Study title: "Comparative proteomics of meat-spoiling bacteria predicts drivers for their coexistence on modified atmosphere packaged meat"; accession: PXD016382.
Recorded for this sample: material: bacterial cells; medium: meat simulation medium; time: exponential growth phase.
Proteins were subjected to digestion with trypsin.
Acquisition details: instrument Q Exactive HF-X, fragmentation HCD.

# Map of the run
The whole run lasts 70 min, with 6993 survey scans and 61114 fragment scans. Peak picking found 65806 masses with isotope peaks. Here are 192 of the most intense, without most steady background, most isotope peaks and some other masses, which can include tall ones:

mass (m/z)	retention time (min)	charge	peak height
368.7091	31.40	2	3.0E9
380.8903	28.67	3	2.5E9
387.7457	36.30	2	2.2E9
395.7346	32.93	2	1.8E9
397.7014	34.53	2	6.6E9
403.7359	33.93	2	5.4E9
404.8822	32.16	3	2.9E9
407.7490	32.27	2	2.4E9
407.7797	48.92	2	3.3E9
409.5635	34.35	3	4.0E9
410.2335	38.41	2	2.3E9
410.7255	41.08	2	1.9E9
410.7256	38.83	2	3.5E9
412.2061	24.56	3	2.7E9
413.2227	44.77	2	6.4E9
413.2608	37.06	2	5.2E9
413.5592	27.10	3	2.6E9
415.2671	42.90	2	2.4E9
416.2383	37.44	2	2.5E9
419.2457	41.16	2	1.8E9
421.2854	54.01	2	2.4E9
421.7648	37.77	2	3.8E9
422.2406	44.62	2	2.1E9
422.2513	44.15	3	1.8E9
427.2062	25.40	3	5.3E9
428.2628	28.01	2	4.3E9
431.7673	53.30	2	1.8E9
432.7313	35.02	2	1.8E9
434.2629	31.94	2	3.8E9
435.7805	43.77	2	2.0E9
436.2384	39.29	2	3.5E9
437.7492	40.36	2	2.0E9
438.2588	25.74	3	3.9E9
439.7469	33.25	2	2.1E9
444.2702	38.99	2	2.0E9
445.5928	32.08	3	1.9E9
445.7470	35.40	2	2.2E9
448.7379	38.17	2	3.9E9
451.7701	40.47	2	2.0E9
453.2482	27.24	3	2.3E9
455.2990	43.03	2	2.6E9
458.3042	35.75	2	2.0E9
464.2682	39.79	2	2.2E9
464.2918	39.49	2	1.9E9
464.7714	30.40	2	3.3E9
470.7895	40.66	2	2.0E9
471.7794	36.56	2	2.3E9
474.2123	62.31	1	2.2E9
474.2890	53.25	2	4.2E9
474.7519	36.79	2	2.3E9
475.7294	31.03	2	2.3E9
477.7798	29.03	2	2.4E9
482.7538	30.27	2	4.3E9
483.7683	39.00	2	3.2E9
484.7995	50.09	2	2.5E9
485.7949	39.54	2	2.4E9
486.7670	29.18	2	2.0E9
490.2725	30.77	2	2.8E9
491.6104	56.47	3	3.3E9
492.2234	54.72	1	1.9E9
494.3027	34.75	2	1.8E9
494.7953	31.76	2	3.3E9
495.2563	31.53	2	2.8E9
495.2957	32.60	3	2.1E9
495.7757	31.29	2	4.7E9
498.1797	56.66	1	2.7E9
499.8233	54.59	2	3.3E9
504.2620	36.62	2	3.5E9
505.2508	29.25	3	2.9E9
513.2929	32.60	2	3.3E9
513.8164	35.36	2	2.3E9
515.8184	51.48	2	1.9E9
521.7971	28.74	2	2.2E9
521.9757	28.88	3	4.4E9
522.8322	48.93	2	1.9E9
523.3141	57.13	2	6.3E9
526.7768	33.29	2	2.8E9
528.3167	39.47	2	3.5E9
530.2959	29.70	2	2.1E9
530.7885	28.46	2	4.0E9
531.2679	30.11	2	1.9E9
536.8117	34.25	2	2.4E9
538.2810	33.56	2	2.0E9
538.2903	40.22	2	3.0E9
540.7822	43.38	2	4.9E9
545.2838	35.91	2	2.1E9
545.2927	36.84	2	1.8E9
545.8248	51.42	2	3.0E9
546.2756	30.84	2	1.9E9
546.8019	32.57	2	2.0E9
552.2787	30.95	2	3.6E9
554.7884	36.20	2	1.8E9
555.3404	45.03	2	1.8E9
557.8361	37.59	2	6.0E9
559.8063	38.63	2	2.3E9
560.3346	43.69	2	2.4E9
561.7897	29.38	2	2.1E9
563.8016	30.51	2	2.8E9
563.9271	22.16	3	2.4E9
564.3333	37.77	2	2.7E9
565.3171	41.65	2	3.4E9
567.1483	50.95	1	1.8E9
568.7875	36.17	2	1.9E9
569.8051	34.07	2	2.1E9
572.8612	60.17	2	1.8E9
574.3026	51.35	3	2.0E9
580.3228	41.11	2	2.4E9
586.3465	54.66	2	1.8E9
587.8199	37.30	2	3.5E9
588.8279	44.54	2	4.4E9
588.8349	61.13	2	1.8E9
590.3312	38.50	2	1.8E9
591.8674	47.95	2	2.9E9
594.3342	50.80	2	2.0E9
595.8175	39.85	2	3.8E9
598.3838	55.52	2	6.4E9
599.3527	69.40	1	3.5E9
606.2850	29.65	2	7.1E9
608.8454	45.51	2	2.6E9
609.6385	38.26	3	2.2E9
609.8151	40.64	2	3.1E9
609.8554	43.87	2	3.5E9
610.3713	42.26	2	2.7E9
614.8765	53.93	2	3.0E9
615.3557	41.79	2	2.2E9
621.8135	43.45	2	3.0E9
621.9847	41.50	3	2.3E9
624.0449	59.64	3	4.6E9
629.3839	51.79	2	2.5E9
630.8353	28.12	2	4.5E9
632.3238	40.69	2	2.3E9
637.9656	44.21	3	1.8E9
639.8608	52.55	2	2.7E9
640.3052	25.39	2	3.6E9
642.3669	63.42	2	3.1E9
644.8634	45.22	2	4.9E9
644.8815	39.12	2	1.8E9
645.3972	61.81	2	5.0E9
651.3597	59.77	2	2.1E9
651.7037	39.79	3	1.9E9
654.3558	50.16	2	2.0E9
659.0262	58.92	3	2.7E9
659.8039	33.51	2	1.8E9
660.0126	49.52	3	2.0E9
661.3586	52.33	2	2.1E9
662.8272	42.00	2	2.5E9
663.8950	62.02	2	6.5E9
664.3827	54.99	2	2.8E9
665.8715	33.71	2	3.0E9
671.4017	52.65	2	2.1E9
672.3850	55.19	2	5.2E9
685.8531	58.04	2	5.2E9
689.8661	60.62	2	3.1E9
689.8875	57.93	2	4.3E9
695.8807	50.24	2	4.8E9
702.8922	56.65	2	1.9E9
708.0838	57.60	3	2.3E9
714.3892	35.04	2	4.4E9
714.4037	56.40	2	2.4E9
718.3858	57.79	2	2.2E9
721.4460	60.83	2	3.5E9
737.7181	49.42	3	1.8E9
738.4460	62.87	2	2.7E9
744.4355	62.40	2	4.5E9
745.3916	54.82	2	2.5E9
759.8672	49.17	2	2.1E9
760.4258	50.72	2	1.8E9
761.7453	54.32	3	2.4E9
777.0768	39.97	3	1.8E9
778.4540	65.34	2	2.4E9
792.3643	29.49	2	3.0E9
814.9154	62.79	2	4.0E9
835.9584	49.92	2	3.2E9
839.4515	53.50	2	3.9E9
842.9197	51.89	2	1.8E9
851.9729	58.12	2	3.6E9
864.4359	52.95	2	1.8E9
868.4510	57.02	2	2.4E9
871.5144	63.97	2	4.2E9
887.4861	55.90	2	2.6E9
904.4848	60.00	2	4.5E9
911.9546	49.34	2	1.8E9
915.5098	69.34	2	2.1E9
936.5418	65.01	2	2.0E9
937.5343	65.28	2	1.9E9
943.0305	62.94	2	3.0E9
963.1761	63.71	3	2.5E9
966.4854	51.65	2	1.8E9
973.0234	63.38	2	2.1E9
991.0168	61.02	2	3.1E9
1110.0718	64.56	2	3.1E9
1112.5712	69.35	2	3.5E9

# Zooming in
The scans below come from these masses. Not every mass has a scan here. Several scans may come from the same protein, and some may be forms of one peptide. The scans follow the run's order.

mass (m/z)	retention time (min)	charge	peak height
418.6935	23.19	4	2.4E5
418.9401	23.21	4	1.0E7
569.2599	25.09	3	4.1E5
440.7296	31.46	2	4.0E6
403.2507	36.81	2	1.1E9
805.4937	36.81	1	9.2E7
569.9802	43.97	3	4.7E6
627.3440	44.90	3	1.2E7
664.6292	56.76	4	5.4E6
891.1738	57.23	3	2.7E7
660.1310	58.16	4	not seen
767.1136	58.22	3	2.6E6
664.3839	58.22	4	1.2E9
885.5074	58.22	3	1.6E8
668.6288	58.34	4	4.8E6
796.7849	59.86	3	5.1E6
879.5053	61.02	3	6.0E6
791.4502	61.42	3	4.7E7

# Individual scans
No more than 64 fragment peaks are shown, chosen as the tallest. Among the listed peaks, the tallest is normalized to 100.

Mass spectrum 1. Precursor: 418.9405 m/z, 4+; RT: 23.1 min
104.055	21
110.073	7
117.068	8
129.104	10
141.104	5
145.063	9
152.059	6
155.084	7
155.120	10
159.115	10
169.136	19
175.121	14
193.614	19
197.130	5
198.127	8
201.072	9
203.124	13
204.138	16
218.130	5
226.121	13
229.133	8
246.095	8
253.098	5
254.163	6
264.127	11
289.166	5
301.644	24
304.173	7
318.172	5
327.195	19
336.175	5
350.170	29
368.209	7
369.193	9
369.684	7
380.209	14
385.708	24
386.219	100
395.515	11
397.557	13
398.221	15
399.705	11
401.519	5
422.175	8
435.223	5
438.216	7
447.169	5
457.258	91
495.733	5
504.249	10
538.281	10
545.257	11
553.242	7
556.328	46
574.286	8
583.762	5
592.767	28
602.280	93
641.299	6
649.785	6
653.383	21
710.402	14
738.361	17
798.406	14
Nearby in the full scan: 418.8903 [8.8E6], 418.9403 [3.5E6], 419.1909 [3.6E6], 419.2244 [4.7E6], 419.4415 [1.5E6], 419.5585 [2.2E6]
Peak annotations:
m/z 204.14: y2 +GK
m/z 504.25: y6
m/z 641.30: y7 +H
m/z 738.36: y8 +P
m/z 369.68: y8++
m/z 438.22: y9++ +H
m/z 495.73: y10++ +D
m/z 592.77: y12++ +PN[Ammonia-loss]
m/z 395.52: y12+++
m/z 649.79: y13++ +N
m/z 145.06: b2 +GS
m/z 129.10: y1-H2O
m/z 583.76: y12-H2O++
m/z 226.12: b3-H2O
m/z 117.07: a2
m/z 104.06: M immonium
m/z 110.07: H immonium
What it could be:
1) GSVMNPN[Ammonia-loss]DHPHGGGEGK | likely, 70%

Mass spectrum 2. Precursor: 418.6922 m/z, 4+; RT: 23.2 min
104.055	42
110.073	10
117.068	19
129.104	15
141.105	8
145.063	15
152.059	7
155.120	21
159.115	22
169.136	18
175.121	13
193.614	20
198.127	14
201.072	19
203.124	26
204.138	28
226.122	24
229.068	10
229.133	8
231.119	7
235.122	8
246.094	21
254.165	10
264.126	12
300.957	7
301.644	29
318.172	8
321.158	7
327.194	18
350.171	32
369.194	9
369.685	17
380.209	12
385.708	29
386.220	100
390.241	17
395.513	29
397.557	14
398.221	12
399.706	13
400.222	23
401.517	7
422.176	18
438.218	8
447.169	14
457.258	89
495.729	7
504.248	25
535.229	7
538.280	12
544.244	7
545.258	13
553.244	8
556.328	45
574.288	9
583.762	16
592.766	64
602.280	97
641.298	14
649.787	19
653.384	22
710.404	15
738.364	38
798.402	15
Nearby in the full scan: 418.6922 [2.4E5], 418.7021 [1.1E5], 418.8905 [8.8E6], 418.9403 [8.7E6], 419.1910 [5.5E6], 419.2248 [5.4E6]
Peak annotations:
m/z 204.14: y2 +GK
m/z 504.25: y6
m/z 321.16: y7++ +H
m/z 738.36: y8 +P
m/z 369.69: y8++
m/z 438.22: y9++ +H
m/z 145.06: b2 +GS
m/z 129.10: y1-H2O
m/z 535.23: y11-NH3++
m/z 583.76: y12-NH3++
m/z 226.12: b3-H2O
m/z 117.07: a2
m/z 104.06: M immonium
m/z 110.07: H immonium
What it could be:
1) GSVMNPND[Dehydrated]HPHGGGEGK | unlikely, 20%
2) GS[Dehydrated]VMNPNDHPHGGGEGK | unlikely, 10%
The doubt is over which residue is modified.

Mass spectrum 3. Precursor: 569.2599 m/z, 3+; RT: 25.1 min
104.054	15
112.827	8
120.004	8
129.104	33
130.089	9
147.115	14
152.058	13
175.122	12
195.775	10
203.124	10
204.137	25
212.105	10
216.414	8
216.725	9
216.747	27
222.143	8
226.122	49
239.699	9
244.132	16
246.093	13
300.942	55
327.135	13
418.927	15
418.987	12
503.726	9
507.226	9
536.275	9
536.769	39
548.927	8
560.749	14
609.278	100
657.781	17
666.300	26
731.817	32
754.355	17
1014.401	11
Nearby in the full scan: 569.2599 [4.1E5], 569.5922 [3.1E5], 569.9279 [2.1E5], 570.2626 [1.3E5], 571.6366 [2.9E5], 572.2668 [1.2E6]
Peak annotations:
m/z 147.12: y1 +K
m/z 204.14: y2 +G
m/z 754.36: y8
m/z 503.73: y10++ +DH
m/z 560.75: y11++ +N
m/z 609.28: y12++ +P
m/z 666.30: y13++ +N
m/z 731.82: y14++ +M
m/z 244.13: b3 +GSV
m/z 129.10: y1-H2O
m/z 130.09: y1-NH3
m/z 657.78: y13-NH3++
m/z 226.12: b3-H2O
m/z 212.11: internal NP
m/z 246.09: internal MN
m/z 327.14: internal PND
m/z 104.05: M immonium
What it could be:
1) GSVMNPNDHPH[Oxidation]GGGEGK | possible, 50%
2) GSVMNPNDHP[Oxidation]HGGGEGK | unlikely, 20%
The doubt is over which residue is modified.

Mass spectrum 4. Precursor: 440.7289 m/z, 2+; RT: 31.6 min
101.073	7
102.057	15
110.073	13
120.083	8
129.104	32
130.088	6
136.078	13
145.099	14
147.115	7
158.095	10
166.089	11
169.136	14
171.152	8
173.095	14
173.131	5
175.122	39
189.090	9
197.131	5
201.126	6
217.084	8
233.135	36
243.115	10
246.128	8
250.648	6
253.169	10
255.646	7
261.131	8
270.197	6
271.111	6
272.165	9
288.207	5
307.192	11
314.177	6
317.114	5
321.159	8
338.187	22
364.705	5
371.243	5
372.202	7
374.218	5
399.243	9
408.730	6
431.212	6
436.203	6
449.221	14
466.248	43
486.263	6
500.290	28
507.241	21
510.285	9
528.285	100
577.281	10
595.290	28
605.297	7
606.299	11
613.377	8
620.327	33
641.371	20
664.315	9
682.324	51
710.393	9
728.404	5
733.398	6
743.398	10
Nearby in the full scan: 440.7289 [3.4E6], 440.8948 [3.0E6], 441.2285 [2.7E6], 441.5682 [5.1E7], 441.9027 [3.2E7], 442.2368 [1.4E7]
Peak annotations:
m/z 175.12: y1 +R
m/z 436.20: y3 +TC[Carbamidomethyl]
m/z 507.24: y4 +A
m/z 620.33: y5 +L
m/z 261.13: b2 +M[Oxidation]I
m/z 374.22: b3 +L
m/z 158.10: y1-NH3
m/z 197.13: b2-CH4SO
m/z 233.14: a2
m/z 408.73: precursor-CH4SO++
What it could be:
1) M[Oxidation]ILATC[Carbamidomethyl]R | confident, 99%
Another precursor seems to contribute: LREEISEQYR (3+, m/z 441.57): b2 270.20, y2 338.19, b3 399.24, y3 466.25, b4 528.29, y4 595.29, b5 641.37, y5 682.32, b6 728.40

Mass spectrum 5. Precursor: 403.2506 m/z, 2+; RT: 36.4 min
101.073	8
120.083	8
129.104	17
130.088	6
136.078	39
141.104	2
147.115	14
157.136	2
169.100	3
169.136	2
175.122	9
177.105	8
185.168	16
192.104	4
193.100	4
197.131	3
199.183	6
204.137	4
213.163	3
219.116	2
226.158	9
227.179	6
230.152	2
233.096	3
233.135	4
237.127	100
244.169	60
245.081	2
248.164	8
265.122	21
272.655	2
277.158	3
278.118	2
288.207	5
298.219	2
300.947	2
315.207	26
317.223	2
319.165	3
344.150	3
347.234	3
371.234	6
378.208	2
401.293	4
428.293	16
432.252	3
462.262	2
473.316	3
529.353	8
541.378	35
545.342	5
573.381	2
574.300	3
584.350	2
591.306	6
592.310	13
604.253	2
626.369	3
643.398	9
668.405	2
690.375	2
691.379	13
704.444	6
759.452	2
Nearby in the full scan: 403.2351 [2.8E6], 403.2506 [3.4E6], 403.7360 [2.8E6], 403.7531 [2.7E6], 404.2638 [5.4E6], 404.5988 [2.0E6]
Peak annotations:
m/z 147.12: y1 +K
m/z 244.17: y2 +P
m/z 315.21: y3 +A
m/z 428.29: y4 +I
m/z 541.38: y5 +I
m/z 704.44: y6 +Y
m/z 265.12: b2 +TY
m/z 378.21: b3 +I
m/z 129.10: y1-H2O
m/z 130.09: y1-NH3
m/z 226.16: y2-H2O
m/z 237.13: a2
m/z 141.10: internal AP-CO
m/z 169.10: internal AP
m/z 199.18: internal II-CO
m/z 227.18: internal II
m/z 277.16: internal YI
m/z 298.22: internal IIA
m/z 136.08: Y immonium
What it could be:
1) TYIIAPK | confident, 99%

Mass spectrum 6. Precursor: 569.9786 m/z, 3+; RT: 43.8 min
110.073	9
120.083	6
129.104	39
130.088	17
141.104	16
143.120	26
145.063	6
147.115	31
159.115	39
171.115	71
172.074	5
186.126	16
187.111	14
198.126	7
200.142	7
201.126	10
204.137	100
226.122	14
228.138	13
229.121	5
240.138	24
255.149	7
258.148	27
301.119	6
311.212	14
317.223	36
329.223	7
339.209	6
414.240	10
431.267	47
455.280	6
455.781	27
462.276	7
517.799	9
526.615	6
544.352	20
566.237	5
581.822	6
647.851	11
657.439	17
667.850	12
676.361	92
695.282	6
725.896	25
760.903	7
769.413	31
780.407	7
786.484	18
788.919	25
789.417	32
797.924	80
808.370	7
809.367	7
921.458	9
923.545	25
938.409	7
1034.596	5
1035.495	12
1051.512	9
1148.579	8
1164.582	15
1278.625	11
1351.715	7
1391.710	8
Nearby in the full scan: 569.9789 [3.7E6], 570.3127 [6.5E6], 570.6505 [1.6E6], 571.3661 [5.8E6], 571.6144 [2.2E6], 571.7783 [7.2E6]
Peak annotations:
m/z 147.12: y1 +K
m/z 204.14: y2 +G
m/z 317.22: y3 +I
m/z 159.12: y3++
m/z 431.27: y4 +N
m/z 544.35: y5 +I
m/z 657.44: y6 +L
m/z 329.22: y6++
m/z 786.48: y7 +E
m/z 923.55: y8 +H
m/z 462.28: y8++
m/z 647.85: y11++ +NEQ
m/z 1351.72: y12 +G
m/z 676.36: y12++
m/z 725.90: y13++ +V
m/z 769.41: y14++ +S
m/z 797.92: y15++ +G
m/z 171.12: b2 +IG
m/z 258.15: b3 +S
m/z 414.24: b5 +VG
m/z 1164.58: b11
m/z 1391.71: b13 +IN
m/z 129.10: y1-H2O
m/z 130.09: y1-NH3
m/z 186.13: y2-H2O
m/z 187.11: y2-NH3
m/z 581.82: y10-H2O++
m/z 667.85: y12-NH3++
m/z 760.90: y14-NH3++
m/z 788.92: y15-H2O++
m/z 789.42: y15-NH3++
m/z 240.14: b3-H2O
m/z 339.21: b4-H2O
m/z 143.12: a2
m/z 145.06: internal GS
m/z 172.07: internal GN
m/z 200.14: internal IN-CO
m/z 228.14: internal IN
m/z 301.12: internal GNE
m/z 110.07: H immonium
What it could be:
1) IGSVGNEQHELINIGK | confident, 99%

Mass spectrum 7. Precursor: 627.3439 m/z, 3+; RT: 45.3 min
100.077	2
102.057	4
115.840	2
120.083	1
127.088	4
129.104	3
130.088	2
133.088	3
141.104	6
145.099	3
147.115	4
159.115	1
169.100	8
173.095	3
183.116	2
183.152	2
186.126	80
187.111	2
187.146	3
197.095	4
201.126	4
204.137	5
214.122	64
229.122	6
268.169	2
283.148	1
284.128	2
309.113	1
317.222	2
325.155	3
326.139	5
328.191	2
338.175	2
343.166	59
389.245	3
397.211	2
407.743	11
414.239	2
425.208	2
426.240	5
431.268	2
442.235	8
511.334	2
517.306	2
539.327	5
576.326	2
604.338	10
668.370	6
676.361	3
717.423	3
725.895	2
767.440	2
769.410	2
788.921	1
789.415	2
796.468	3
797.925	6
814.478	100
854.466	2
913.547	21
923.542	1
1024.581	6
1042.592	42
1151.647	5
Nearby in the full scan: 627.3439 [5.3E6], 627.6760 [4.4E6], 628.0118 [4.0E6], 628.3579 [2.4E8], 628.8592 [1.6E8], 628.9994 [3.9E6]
Relative to scan 6, the neutral mass is about 172.10 Da heavier. Shared peaks include scan 6's y3, y3++, y4, y8, y12++, y13++, y14++ and y15++.
Peak annotations:
m/z 147.12: y1 +K
m/z 204.14: y2 +G
m/z 317.22: y3 +I
m/z 159.12: y3++
m/z 431.27: y4 +N
m/z 923.54: y8
m/z 676.36: y12++
m/z 725.90: y13++ +V
m/z 769.41: y14++ +S
m/z 797.93: y15++ +G
m/z 854.47: y16++ +I
m/z 173.10: b2 +AT
m/z 129.10: y1-H2O
m/z 130.09: y1-NH3
m/z 186.13: y2-H2O
m/z 187.11: y2-NH3
m/z 414.24: y4-NH3
m/z 517.31: y9-H2O++
m/z 788.92: y15-H2O++
m/z 789.42: y15-NH3++
m/z 268.17: b3-H2O
m/z 145.10: a2
m/z 102.06: E immonium
What it could be:
1) ATIGSVGNEQHELINIGK | probable, 90%

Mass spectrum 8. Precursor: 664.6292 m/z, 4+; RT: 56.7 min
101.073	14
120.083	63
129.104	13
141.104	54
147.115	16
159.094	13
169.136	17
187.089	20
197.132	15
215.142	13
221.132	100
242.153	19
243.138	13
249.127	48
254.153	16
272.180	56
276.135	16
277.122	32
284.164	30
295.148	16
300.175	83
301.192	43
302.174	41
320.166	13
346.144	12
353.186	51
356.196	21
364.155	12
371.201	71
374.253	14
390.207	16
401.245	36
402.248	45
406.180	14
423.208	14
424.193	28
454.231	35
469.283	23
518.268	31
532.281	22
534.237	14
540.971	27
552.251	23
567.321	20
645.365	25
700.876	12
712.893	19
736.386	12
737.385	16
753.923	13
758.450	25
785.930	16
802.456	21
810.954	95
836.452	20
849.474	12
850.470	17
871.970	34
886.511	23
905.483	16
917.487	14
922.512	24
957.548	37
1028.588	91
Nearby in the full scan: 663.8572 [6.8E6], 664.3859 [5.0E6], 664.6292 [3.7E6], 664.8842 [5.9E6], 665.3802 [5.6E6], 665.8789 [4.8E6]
Peak annotations:
m/z 147.12: y1 +K
m/z 301.19: y3 +PG
m/z 802.46: y7
m/z 917.49: y8 +N[Deamidated]
m/z 712.89: y13++
m/z 810.95: y15++ +PV
m/z 540.97: y15+++
m/z 356.20: b4
m/z 469.28: b5 +L
m/z 922.51: b9
m/z 129.10: y1-H2O
m/z 284.16: y3-NH3
m/z 905.48: b9-NH3
What it could be:
1) IGNALPLENIPVGTVIHN[Deamidated]IEMKPGK | probable, 85%

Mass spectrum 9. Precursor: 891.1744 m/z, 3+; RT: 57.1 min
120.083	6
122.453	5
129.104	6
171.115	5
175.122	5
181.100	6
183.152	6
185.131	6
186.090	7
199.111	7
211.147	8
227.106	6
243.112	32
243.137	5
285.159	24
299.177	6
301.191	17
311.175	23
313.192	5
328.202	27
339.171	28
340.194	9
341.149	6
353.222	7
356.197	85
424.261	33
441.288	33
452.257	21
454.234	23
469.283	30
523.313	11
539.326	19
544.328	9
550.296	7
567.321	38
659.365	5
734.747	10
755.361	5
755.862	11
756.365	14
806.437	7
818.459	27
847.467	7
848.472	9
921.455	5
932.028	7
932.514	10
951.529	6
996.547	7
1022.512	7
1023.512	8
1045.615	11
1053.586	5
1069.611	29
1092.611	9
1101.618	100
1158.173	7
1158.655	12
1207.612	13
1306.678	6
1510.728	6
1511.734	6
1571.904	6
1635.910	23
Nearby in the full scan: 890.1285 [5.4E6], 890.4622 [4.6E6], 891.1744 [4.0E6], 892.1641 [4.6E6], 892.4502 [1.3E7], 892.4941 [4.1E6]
Peak annotations:
m/z 301.19: y3 +PGK
m/z 818.46: y7
m/z 1635.91: y15
m/z 932.03: y17++ +NI
m/z 996.55: y18++ +E
m/z 1101.62: y20++ +PL
m/z 171.12: b2 +IG
m/z 285.16: b3 +N
m/z 356.20: b4 +A
m/z 469.28: b5 +L
m/z 129.10: y1-H2O
m/z 1571.90: y15-CH4SO
m/z 1069.61: y20-CH4SO++
m/z 1092.61: y20-H2O++
m/z 339.17: b4-NH3
m/z 452.26: b5-NH3
m/z 328.20: a4
m/z 441.29: a5
m/z 183.15: internal LP-CO
m/z 185.13: internal AL
m/z 186.09: internal NA
m/z 211.15: internal LP
m/z 243.11: internal GNA
m/z 243.14: internal LE
m/z 299.18: internal NAL
m/z 340.19: internal PLE
m/z 424.26: internal NIPV
m/z 454.23: internal PLEN
m/z 567.32: internal PLENI
What it could be:
1) IGNALPLENIPVGTVIHNIEM[Oxidation]KPGK picked at isotope +1 | probable, 90%

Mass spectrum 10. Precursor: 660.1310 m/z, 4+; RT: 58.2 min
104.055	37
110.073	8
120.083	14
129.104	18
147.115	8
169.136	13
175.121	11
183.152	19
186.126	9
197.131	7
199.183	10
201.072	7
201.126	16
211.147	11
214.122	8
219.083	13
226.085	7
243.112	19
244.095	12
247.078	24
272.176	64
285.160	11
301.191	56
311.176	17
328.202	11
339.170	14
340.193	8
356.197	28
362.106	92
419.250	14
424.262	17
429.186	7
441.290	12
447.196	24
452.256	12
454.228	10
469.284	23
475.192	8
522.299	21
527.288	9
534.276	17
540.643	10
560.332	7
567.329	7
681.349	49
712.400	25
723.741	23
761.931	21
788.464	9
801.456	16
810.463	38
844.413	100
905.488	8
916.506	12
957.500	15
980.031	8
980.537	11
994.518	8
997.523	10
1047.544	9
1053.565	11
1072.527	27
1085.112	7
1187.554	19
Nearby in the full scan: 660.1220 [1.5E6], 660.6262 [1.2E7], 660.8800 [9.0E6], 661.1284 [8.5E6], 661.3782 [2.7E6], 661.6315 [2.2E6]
Peak annotations:
m/z 147.12: y1 +K
m/z 301.19: y3 +PG
m/z 560.33: y5 +MK
m/z 916.51: y8 +NIE
m/z 1053.57: y9 +H
m/z 527.29: y9++
m/z 712.40: y13++
m/z 761.93: y14++ +V
m/z 810.46: y15++ +P
m/z 540.64: y15+++
m/z 980.03: y18++ +EN[Ammonia-loss]I
m/z 1085.11: y20++ +PL
m/z 723.74: y20+++
m/z 285.16: b3 +IGN
m/z 356.20: b4 +A
m/z 469.28: b5 +L
m/z 905.49: b9
m/z 129.10: y1-H2O
m/z 186.13: y2-H2O
m/z 801.46: y15-H2O++
m/z 339.17: b4-NH3
m/z 452.26: b5-NH3
m/z 328.20: a4
m/z 441.29: a5
m/z 243.11: internal GNA
m/z 340.19: internal PLE
m/z 104.06: M immonium
m/z 110.07: H immonium
m/z 980.54: y18++ M+1
What it could be:
1) IGNALPLEN[Ammonia-loss]IPVGTVIHNIEMKPGK | possible, 40%

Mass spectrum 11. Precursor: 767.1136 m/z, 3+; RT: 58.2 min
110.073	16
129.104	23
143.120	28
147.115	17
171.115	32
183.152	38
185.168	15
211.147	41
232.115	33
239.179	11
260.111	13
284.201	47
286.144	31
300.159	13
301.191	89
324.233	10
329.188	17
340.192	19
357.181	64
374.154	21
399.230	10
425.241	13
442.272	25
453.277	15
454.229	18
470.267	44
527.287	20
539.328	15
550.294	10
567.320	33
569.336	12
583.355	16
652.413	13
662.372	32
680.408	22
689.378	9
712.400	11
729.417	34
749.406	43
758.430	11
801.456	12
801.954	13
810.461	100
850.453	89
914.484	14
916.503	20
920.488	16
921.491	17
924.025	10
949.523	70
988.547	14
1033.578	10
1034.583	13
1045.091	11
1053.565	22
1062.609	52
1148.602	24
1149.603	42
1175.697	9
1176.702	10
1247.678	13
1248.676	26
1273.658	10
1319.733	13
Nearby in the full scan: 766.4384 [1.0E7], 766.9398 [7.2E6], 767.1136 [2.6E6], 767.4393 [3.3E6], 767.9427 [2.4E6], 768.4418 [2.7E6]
Peak annotations:
m/z 147.12: y1 +K
m/z 301.19: y3 +PG
m/z 689.38: y6 +EMK
m/z 916.50: y8 +NI
m/z 1053.57: y9 +H
m/z 527.29: y9++
m/z 712.40: y13++
m/z 810.46: y15++ +PV
m/z 924.03: y17++ +NI
m/z 988.55: y18++ +E
m/z 1045.09: y19++ +L
m/z 729.42: y20+++ +P
m/z 211.15: b2 +LP
m/z 324.23: b3 +L
m/z 453.28: b4 +E
m/z 567.32: b5 +N
m/z 680.41: b6 +I
m/z 129.10: y1-H2O
m/z 801.46: y15-H2O++
m/z 801.95: y15-NH3++
m/z 550.29: b5-NH3
m/z 183.15: a2
m/z 539.33: a5
m/z 652.41: a6
m/z 340.19: internal PLE
m/z 357.18: internal LEN
m/z 470.27: internal LENI
m/z 110.07: H immonium
What it could be:
1) LPLENIPVGTVIHNIEMKPGK | confident, 99%

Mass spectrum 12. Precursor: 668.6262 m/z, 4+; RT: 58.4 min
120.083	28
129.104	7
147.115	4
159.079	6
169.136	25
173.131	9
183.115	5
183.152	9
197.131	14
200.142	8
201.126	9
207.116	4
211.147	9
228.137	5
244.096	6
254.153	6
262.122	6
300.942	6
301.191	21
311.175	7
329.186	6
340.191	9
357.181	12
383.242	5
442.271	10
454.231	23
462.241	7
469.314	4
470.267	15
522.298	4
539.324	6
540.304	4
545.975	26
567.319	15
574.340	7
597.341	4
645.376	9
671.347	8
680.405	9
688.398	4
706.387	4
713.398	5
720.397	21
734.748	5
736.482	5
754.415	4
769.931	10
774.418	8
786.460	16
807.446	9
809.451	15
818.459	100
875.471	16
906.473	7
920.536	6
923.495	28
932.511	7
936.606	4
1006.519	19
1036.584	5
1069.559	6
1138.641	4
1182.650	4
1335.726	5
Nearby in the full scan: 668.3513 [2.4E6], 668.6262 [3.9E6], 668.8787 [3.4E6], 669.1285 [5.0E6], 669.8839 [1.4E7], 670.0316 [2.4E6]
Relative to scan 8, this peptide measures about 15.99 Da heavier. The peaks in common include that scan's y1 and y3. Shifted by that mass: that scan's y7 to 818.46.
Peak annotations:
m/z 147.12: y1 +K
m/z 301.19: y3 +PG
m/z 818.46: y7
m/z 1069.56: y9 +HN
m/z 1182.65: y10 +I
m/z 720.40: y13++ +GTV
m/z 769.93: y14++ +V
m/z 545.98: y15+++ +P
m/z 734.75: y20+++
m/z 597.34: y22++++ +AL
m/z 357.18: b4
m/z 470.27: b5 +L
m/z 567.32: b6 +P
m/z 680.41: b7 +L
m/z 809.45: b8 +E
m/z 923.50: b9 +N
m/z 1036.58: b10 +I
m/z 129.10: y1-H2O
m/z 688.40: y13-CH4SO++
m/z 906.47: b9-NH3
m/z 329.19: a4
m/z 442.27: a5
m/z 539.32: a6
m/z 159.08: internal GT
m/z 169.14: internal PV-CO
m/z 173.13: internal TV-CO
m/z 183.12: internal TV-H2O
m/z 183.15: internal LP-CO
m/z 197.13: internal PV
m/z 200.14: internal NI-CO
m/z 201.13: internal TV
m/z 211.15: internal LP
m/z 228.14: internal NI
m/z 244.10: internal EN
m/z 254.15: internal PVG
m/z 340.19: internal PLE
What it could be:
1) IGN[Deamidated]ALPLENIPVGTVIHNIEM[Oxidation]KPGK | likely, 65%
2) IGN[Deamidated]ALPLENIPVGTVIH[Oxidation]NIEMKPGK | unlikely, 25%
The doubt is over which residue is modified.

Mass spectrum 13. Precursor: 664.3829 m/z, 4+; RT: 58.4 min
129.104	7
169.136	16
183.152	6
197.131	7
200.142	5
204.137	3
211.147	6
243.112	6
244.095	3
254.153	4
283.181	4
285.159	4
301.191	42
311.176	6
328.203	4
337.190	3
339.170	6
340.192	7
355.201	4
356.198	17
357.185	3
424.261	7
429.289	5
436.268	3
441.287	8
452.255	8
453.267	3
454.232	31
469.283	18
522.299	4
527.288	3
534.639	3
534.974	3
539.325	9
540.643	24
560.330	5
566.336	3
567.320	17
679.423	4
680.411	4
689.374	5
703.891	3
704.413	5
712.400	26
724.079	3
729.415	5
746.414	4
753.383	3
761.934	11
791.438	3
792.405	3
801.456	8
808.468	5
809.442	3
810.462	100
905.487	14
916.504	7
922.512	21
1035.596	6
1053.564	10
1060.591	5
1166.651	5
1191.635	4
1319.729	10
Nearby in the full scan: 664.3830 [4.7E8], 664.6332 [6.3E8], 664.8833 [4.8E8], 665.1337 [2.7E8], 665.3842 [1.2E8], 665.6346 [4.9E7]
Relative to scan 8, the neutral mass is about 0.99 Da lighter. Shared peaks include scan 8's b4, b5, b9 and y3. Moved by the same mass, divided by the ion's charge: that scan's y8 to 916.50, y13++ to 712.40, y15++ to 810.46, y15+++ to 540.64.
Peak annotations:
m/z 204.14: y2 +GK
m/z 301.19: y3 +P
m/z 429.29: y4 +K
m/z 560.33: y5 +M
m/z 689.37: y6 +E
m/z 916.50: y8 +NI
m/z 1053.56: y9 +H
m/z 527.29: y9++
m/z 1166.65: y10 +I
m/z 712.40: y13++ +GTV
m/z 761.93: y14++ +V
m/z 810.46: y15++ +P
m/z 540.64: y15+++
m/z 729.42: y20+++
m/z 285.16: b3 +IGN
m/z 356.20: b4 +A
m/z 469.28: b5 +L
m/z 566.34: b6 +P
m/z 679.42: b7 +L
m/z 808.47: b8 +E
m/z 922.51: b9 +N
m/z 1035.60: b10 +I
m/z 129.10: y1-H2O
m/z 283.18: y3-H2O
m/z 703.89: y13-NH3++
m/z 801.46: y15-H2O++
m/z 339.17: b4-NH3
m/z 452.26: b5-NH3
m/z 791.44: b8-NH3
m/z 905.49: b9-NH3
m/z 328.20: a4
m/z 441.29: a5
m/z 169.14: internal PV-CO
m/z 183.15: internal LP-CO
m/z 197.13: internal PV
m/z 211.15: internal LP
m/z 243.11: internal GNA
m/z 244.10: internal EN
m/z 254.15: internal PVG
m/z 340.19: internal PLE
m/z 355.20: internal PVGT
m/z 424.26: internal NIPV
m/z 454.23: internal PLEN
m/z 567.32: internal PLENI
What it could be:
1) IGNALPLENIPVGTVIHNIEMKPGK | confident, 99%

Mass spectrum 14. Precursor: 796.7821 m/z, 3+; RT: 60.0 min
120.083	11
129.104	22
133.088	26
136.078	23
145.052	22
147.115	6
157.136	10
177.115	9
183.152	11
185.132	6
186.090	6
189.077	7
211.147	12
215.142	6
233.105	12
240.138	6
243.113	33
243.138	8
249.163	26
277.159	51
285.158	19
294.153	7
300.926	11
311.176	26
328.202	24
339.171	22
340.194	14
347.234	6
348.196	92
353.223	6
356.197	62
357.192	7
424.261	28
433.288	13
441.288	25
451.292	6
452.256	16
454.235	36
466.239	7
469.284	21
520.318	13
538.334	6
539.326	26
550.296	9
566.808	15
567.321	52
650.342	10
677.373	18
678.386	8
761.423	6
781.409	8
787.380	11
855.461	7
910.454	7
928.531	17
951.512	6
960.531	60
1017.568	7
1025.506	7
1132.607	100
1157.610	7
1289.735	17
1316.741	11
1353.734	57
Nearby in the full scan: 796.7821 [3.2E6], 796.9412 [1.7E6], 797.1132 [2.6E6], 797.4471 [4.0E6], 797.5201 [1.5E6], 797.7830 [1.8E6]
Relative to scan 13, this peptide measures about 266.18 Da lighter. The peaks in common include that scan's b3, b4 and b5. Shifted by that mass, divided by the ion's charge: scan 13's y5 to 294.15 (y2 here), y9 to 787.38 (y6 here), y15++ to 677.37 (y12++ here).
Peak annotations:
m/z 147.12: y1 +K
m/z 294.15: y2 +M[Oxidation]
m/z 787.38: y6
m/z 1157.61: y10
m/z 1353.73: y12 +PV
m/z 677.37: y12++
m/z 855.46: y15++ +ENI
m/z 960.53: y17++ +PL
m/z 285.16: b3 +IGN
m/z 356.20: b4 +A
m/z 469.28: b5 +L
m/z 129.10: y1-H2O
m/z 1289.74: y12-CH4SO
m/z 928.53: y17-CH4SO++
m/z 951.51: y17-H2O++
m/z 339.17: b4-NH3
m/z 452.26: b5-NH3
m/z 1017.57: b10-H2O
m/z 328.20: a4
m/z 441.29: a5
m/z 243.11: internal GNA
m/z 340.19: internal PLE
m/z 424.26: internal NIPV
m/z 454.24: internal PLEN
m/z 567.32: internal PLENI
What it could be:
1) IGNALPLENIPVGTVIHNIEM[Oxidation]K | probable, 90%

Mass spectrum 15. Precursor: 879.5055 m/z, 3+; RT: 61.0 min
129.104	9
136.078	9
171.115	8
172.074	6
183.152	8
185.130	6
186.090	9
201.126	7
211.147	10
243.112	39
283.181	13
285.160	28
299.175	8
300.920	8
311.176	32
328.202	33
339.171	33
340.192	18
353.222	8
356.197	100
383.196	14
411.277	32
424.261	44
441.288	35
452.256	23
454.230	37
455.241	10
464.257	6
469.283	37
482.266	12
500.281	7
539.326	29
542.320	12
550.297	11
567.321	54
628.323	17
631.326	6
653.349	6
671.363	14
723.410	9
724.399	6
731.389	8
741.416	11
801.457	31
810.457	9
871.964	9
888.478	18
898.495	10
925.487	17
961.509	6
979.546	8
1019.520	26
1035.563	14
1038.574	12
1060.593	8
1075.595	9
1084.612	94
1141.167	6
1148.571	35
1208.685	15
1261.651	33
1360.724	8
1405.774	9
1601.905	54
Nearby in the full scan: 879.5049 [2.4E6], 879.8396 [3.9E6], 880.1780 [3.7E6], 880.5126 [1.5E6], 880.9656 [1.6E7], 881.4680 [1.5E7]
Peak annotations: none made
What it could be: no confident match

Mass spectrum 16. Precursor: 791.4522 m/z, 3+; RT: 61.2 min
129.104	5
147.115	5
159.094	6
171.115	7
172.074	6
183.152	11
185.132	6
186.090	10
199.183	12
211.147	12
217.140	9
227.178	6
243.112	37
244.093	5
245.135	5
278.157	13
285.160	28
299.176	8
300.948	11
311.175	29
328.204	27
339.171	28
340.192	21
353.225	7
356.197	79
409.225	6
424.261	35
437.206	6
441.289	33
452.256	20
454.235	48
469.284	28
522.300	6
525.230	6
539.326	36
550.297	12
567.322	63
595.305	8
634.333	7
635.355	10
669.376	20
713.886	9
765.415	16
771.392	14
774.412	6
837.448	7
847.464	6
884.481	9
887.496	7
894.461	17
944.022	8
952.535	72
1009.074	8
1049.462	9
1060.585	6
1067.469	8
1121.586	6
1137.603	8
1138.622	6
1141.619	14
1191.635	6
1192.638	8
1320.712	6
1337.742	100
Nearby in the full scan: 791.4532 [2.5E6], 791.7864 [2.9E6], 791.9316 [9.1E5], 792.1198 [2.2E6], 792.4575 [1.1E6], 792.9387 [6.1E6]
Relative to scan 14, this peptide measures about 15.99 Da lighter. Recurring here: scan 14's b3, b4, b5 and y1. Shifted by that mass, divided by the ion's charge: that scan's y2 to 278.16, y6 to 771.39, y10 to 1141.62, y12 to 1337.74, y12++ to 669.38.
Peak annotations:
m/z 147.12: y1 +K
m/z 278.16: y2 +M
m/z 634.33: y5 +NIE
m/z 771.39: y6 +H
m/z 884.48: y7 +I
m/z 1141.62: y10 +GTV
m/z 1337.74: y12 +PV
m/z 669.38: y12++
m/z 847.46: y15++ +ENI
m/z 952.54: y17++ +PL
m/z 1009.07: y18++ +L
m/z 171.12: b2 +IG
m/z 285.16: b3 +N
m/z 356.20: b4 +A
m/z 469.28: b5 +L
m/z 129.10: y1-H2O
m/z 1320.71: y12-NH3
m/z 944.02: y17-NH3++
m/z 339.17: b4-NH3
m/z 452.26: b5-NH3
m/z 328.20: a4
m/z 441.29: a5
m/z 172.07: internal GN
m/z 183.15: internal LP-CO
m/z 185.13: internal AL
m/z 186.09: internal NA
m/z 211.15: internal LP
m/z 243.11: internal GNA
m/z 299.18: internal NAL
m/z 340.19: internal PLE
m/z 424.26: internal NIPV
m/z 454.24: internal PLEN
m/z 567.32: internal PLENI
What it could be:
1) IGNALPLENIPVGTVIHNIEMK | confident, 99%

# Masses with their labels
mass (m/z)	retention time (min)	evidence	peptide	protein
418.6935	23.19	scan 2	GSVMNPND[Dehydrated]HPHGGGEGK (only a guess)	rplB, if the peptide is right
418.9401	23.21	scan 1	GSVMNPN[Ammonia-loss]DHPHGGGEGK (uncertain)	rplB, if the peptide is right
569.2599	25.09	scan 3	GSVMNPNDHPH[Oxidation]GGGEGK (uncertain)	rplB, if the peptide is right
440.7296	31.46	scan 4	M[Oxidation]ILATC[Carbamidomethyl]R	rplB
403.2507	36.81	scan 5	TYIIAPK	rplB
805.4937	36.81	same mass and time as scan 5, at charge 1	TYIIAPK	rplB
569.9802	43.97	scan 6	IGSVGNEQHELINIGK	rplB
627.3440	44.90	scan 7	ATIGSVGNEQHELINIGK	rplB
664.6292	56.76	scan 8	IGNALPLENIPVGTVIHN[Deamidated]IEMKPGK	rplB
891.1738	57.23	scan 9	IGNALPLENIPVGTVIHNIEM[Oxidation]KPGK picked at isotope +1	rplB
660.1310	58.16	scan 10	IGNALPLEN[Ammonia-loss]IPVGTVIHNIEMKPGK (only a guess)	rplB, if the peptide is right
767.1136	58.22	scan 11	LPLENIPVGTVIHNIEMKPGK	rplB
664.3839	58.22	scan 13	IGNALPLENIPVGTVIHNIEMKPGK	rplB
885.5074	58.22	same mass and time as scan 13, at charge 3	IGNALPLENIPVGTVIHNIEMKPGK	rplB
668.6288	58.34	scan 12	IGN[Deamidated]ALPLENIPVGTVIHNIEM[Oxidation]KPGK (site uncertain)	rplB
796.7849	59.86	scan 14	IGNALPLENIPVGTVIHNIEM[Oxidation]K	rplB
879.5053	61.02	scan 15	not assigned	-
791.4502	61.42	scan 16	IGNALPLENIPVGTVIHNIEMK	rplB

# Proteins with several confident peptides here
- Scans 4, 5, 6, 7, 8, 9, 11, 12, 13, 14 and 16: 7 peptides of Large ribosomal subunit protein uL2 (rplB, A0A2R7ZTP0). These scans cover residues 102-108, 126-150 and 183-207 of its 277 residues. Scans 1, 2, 3 and 10 may belong here too.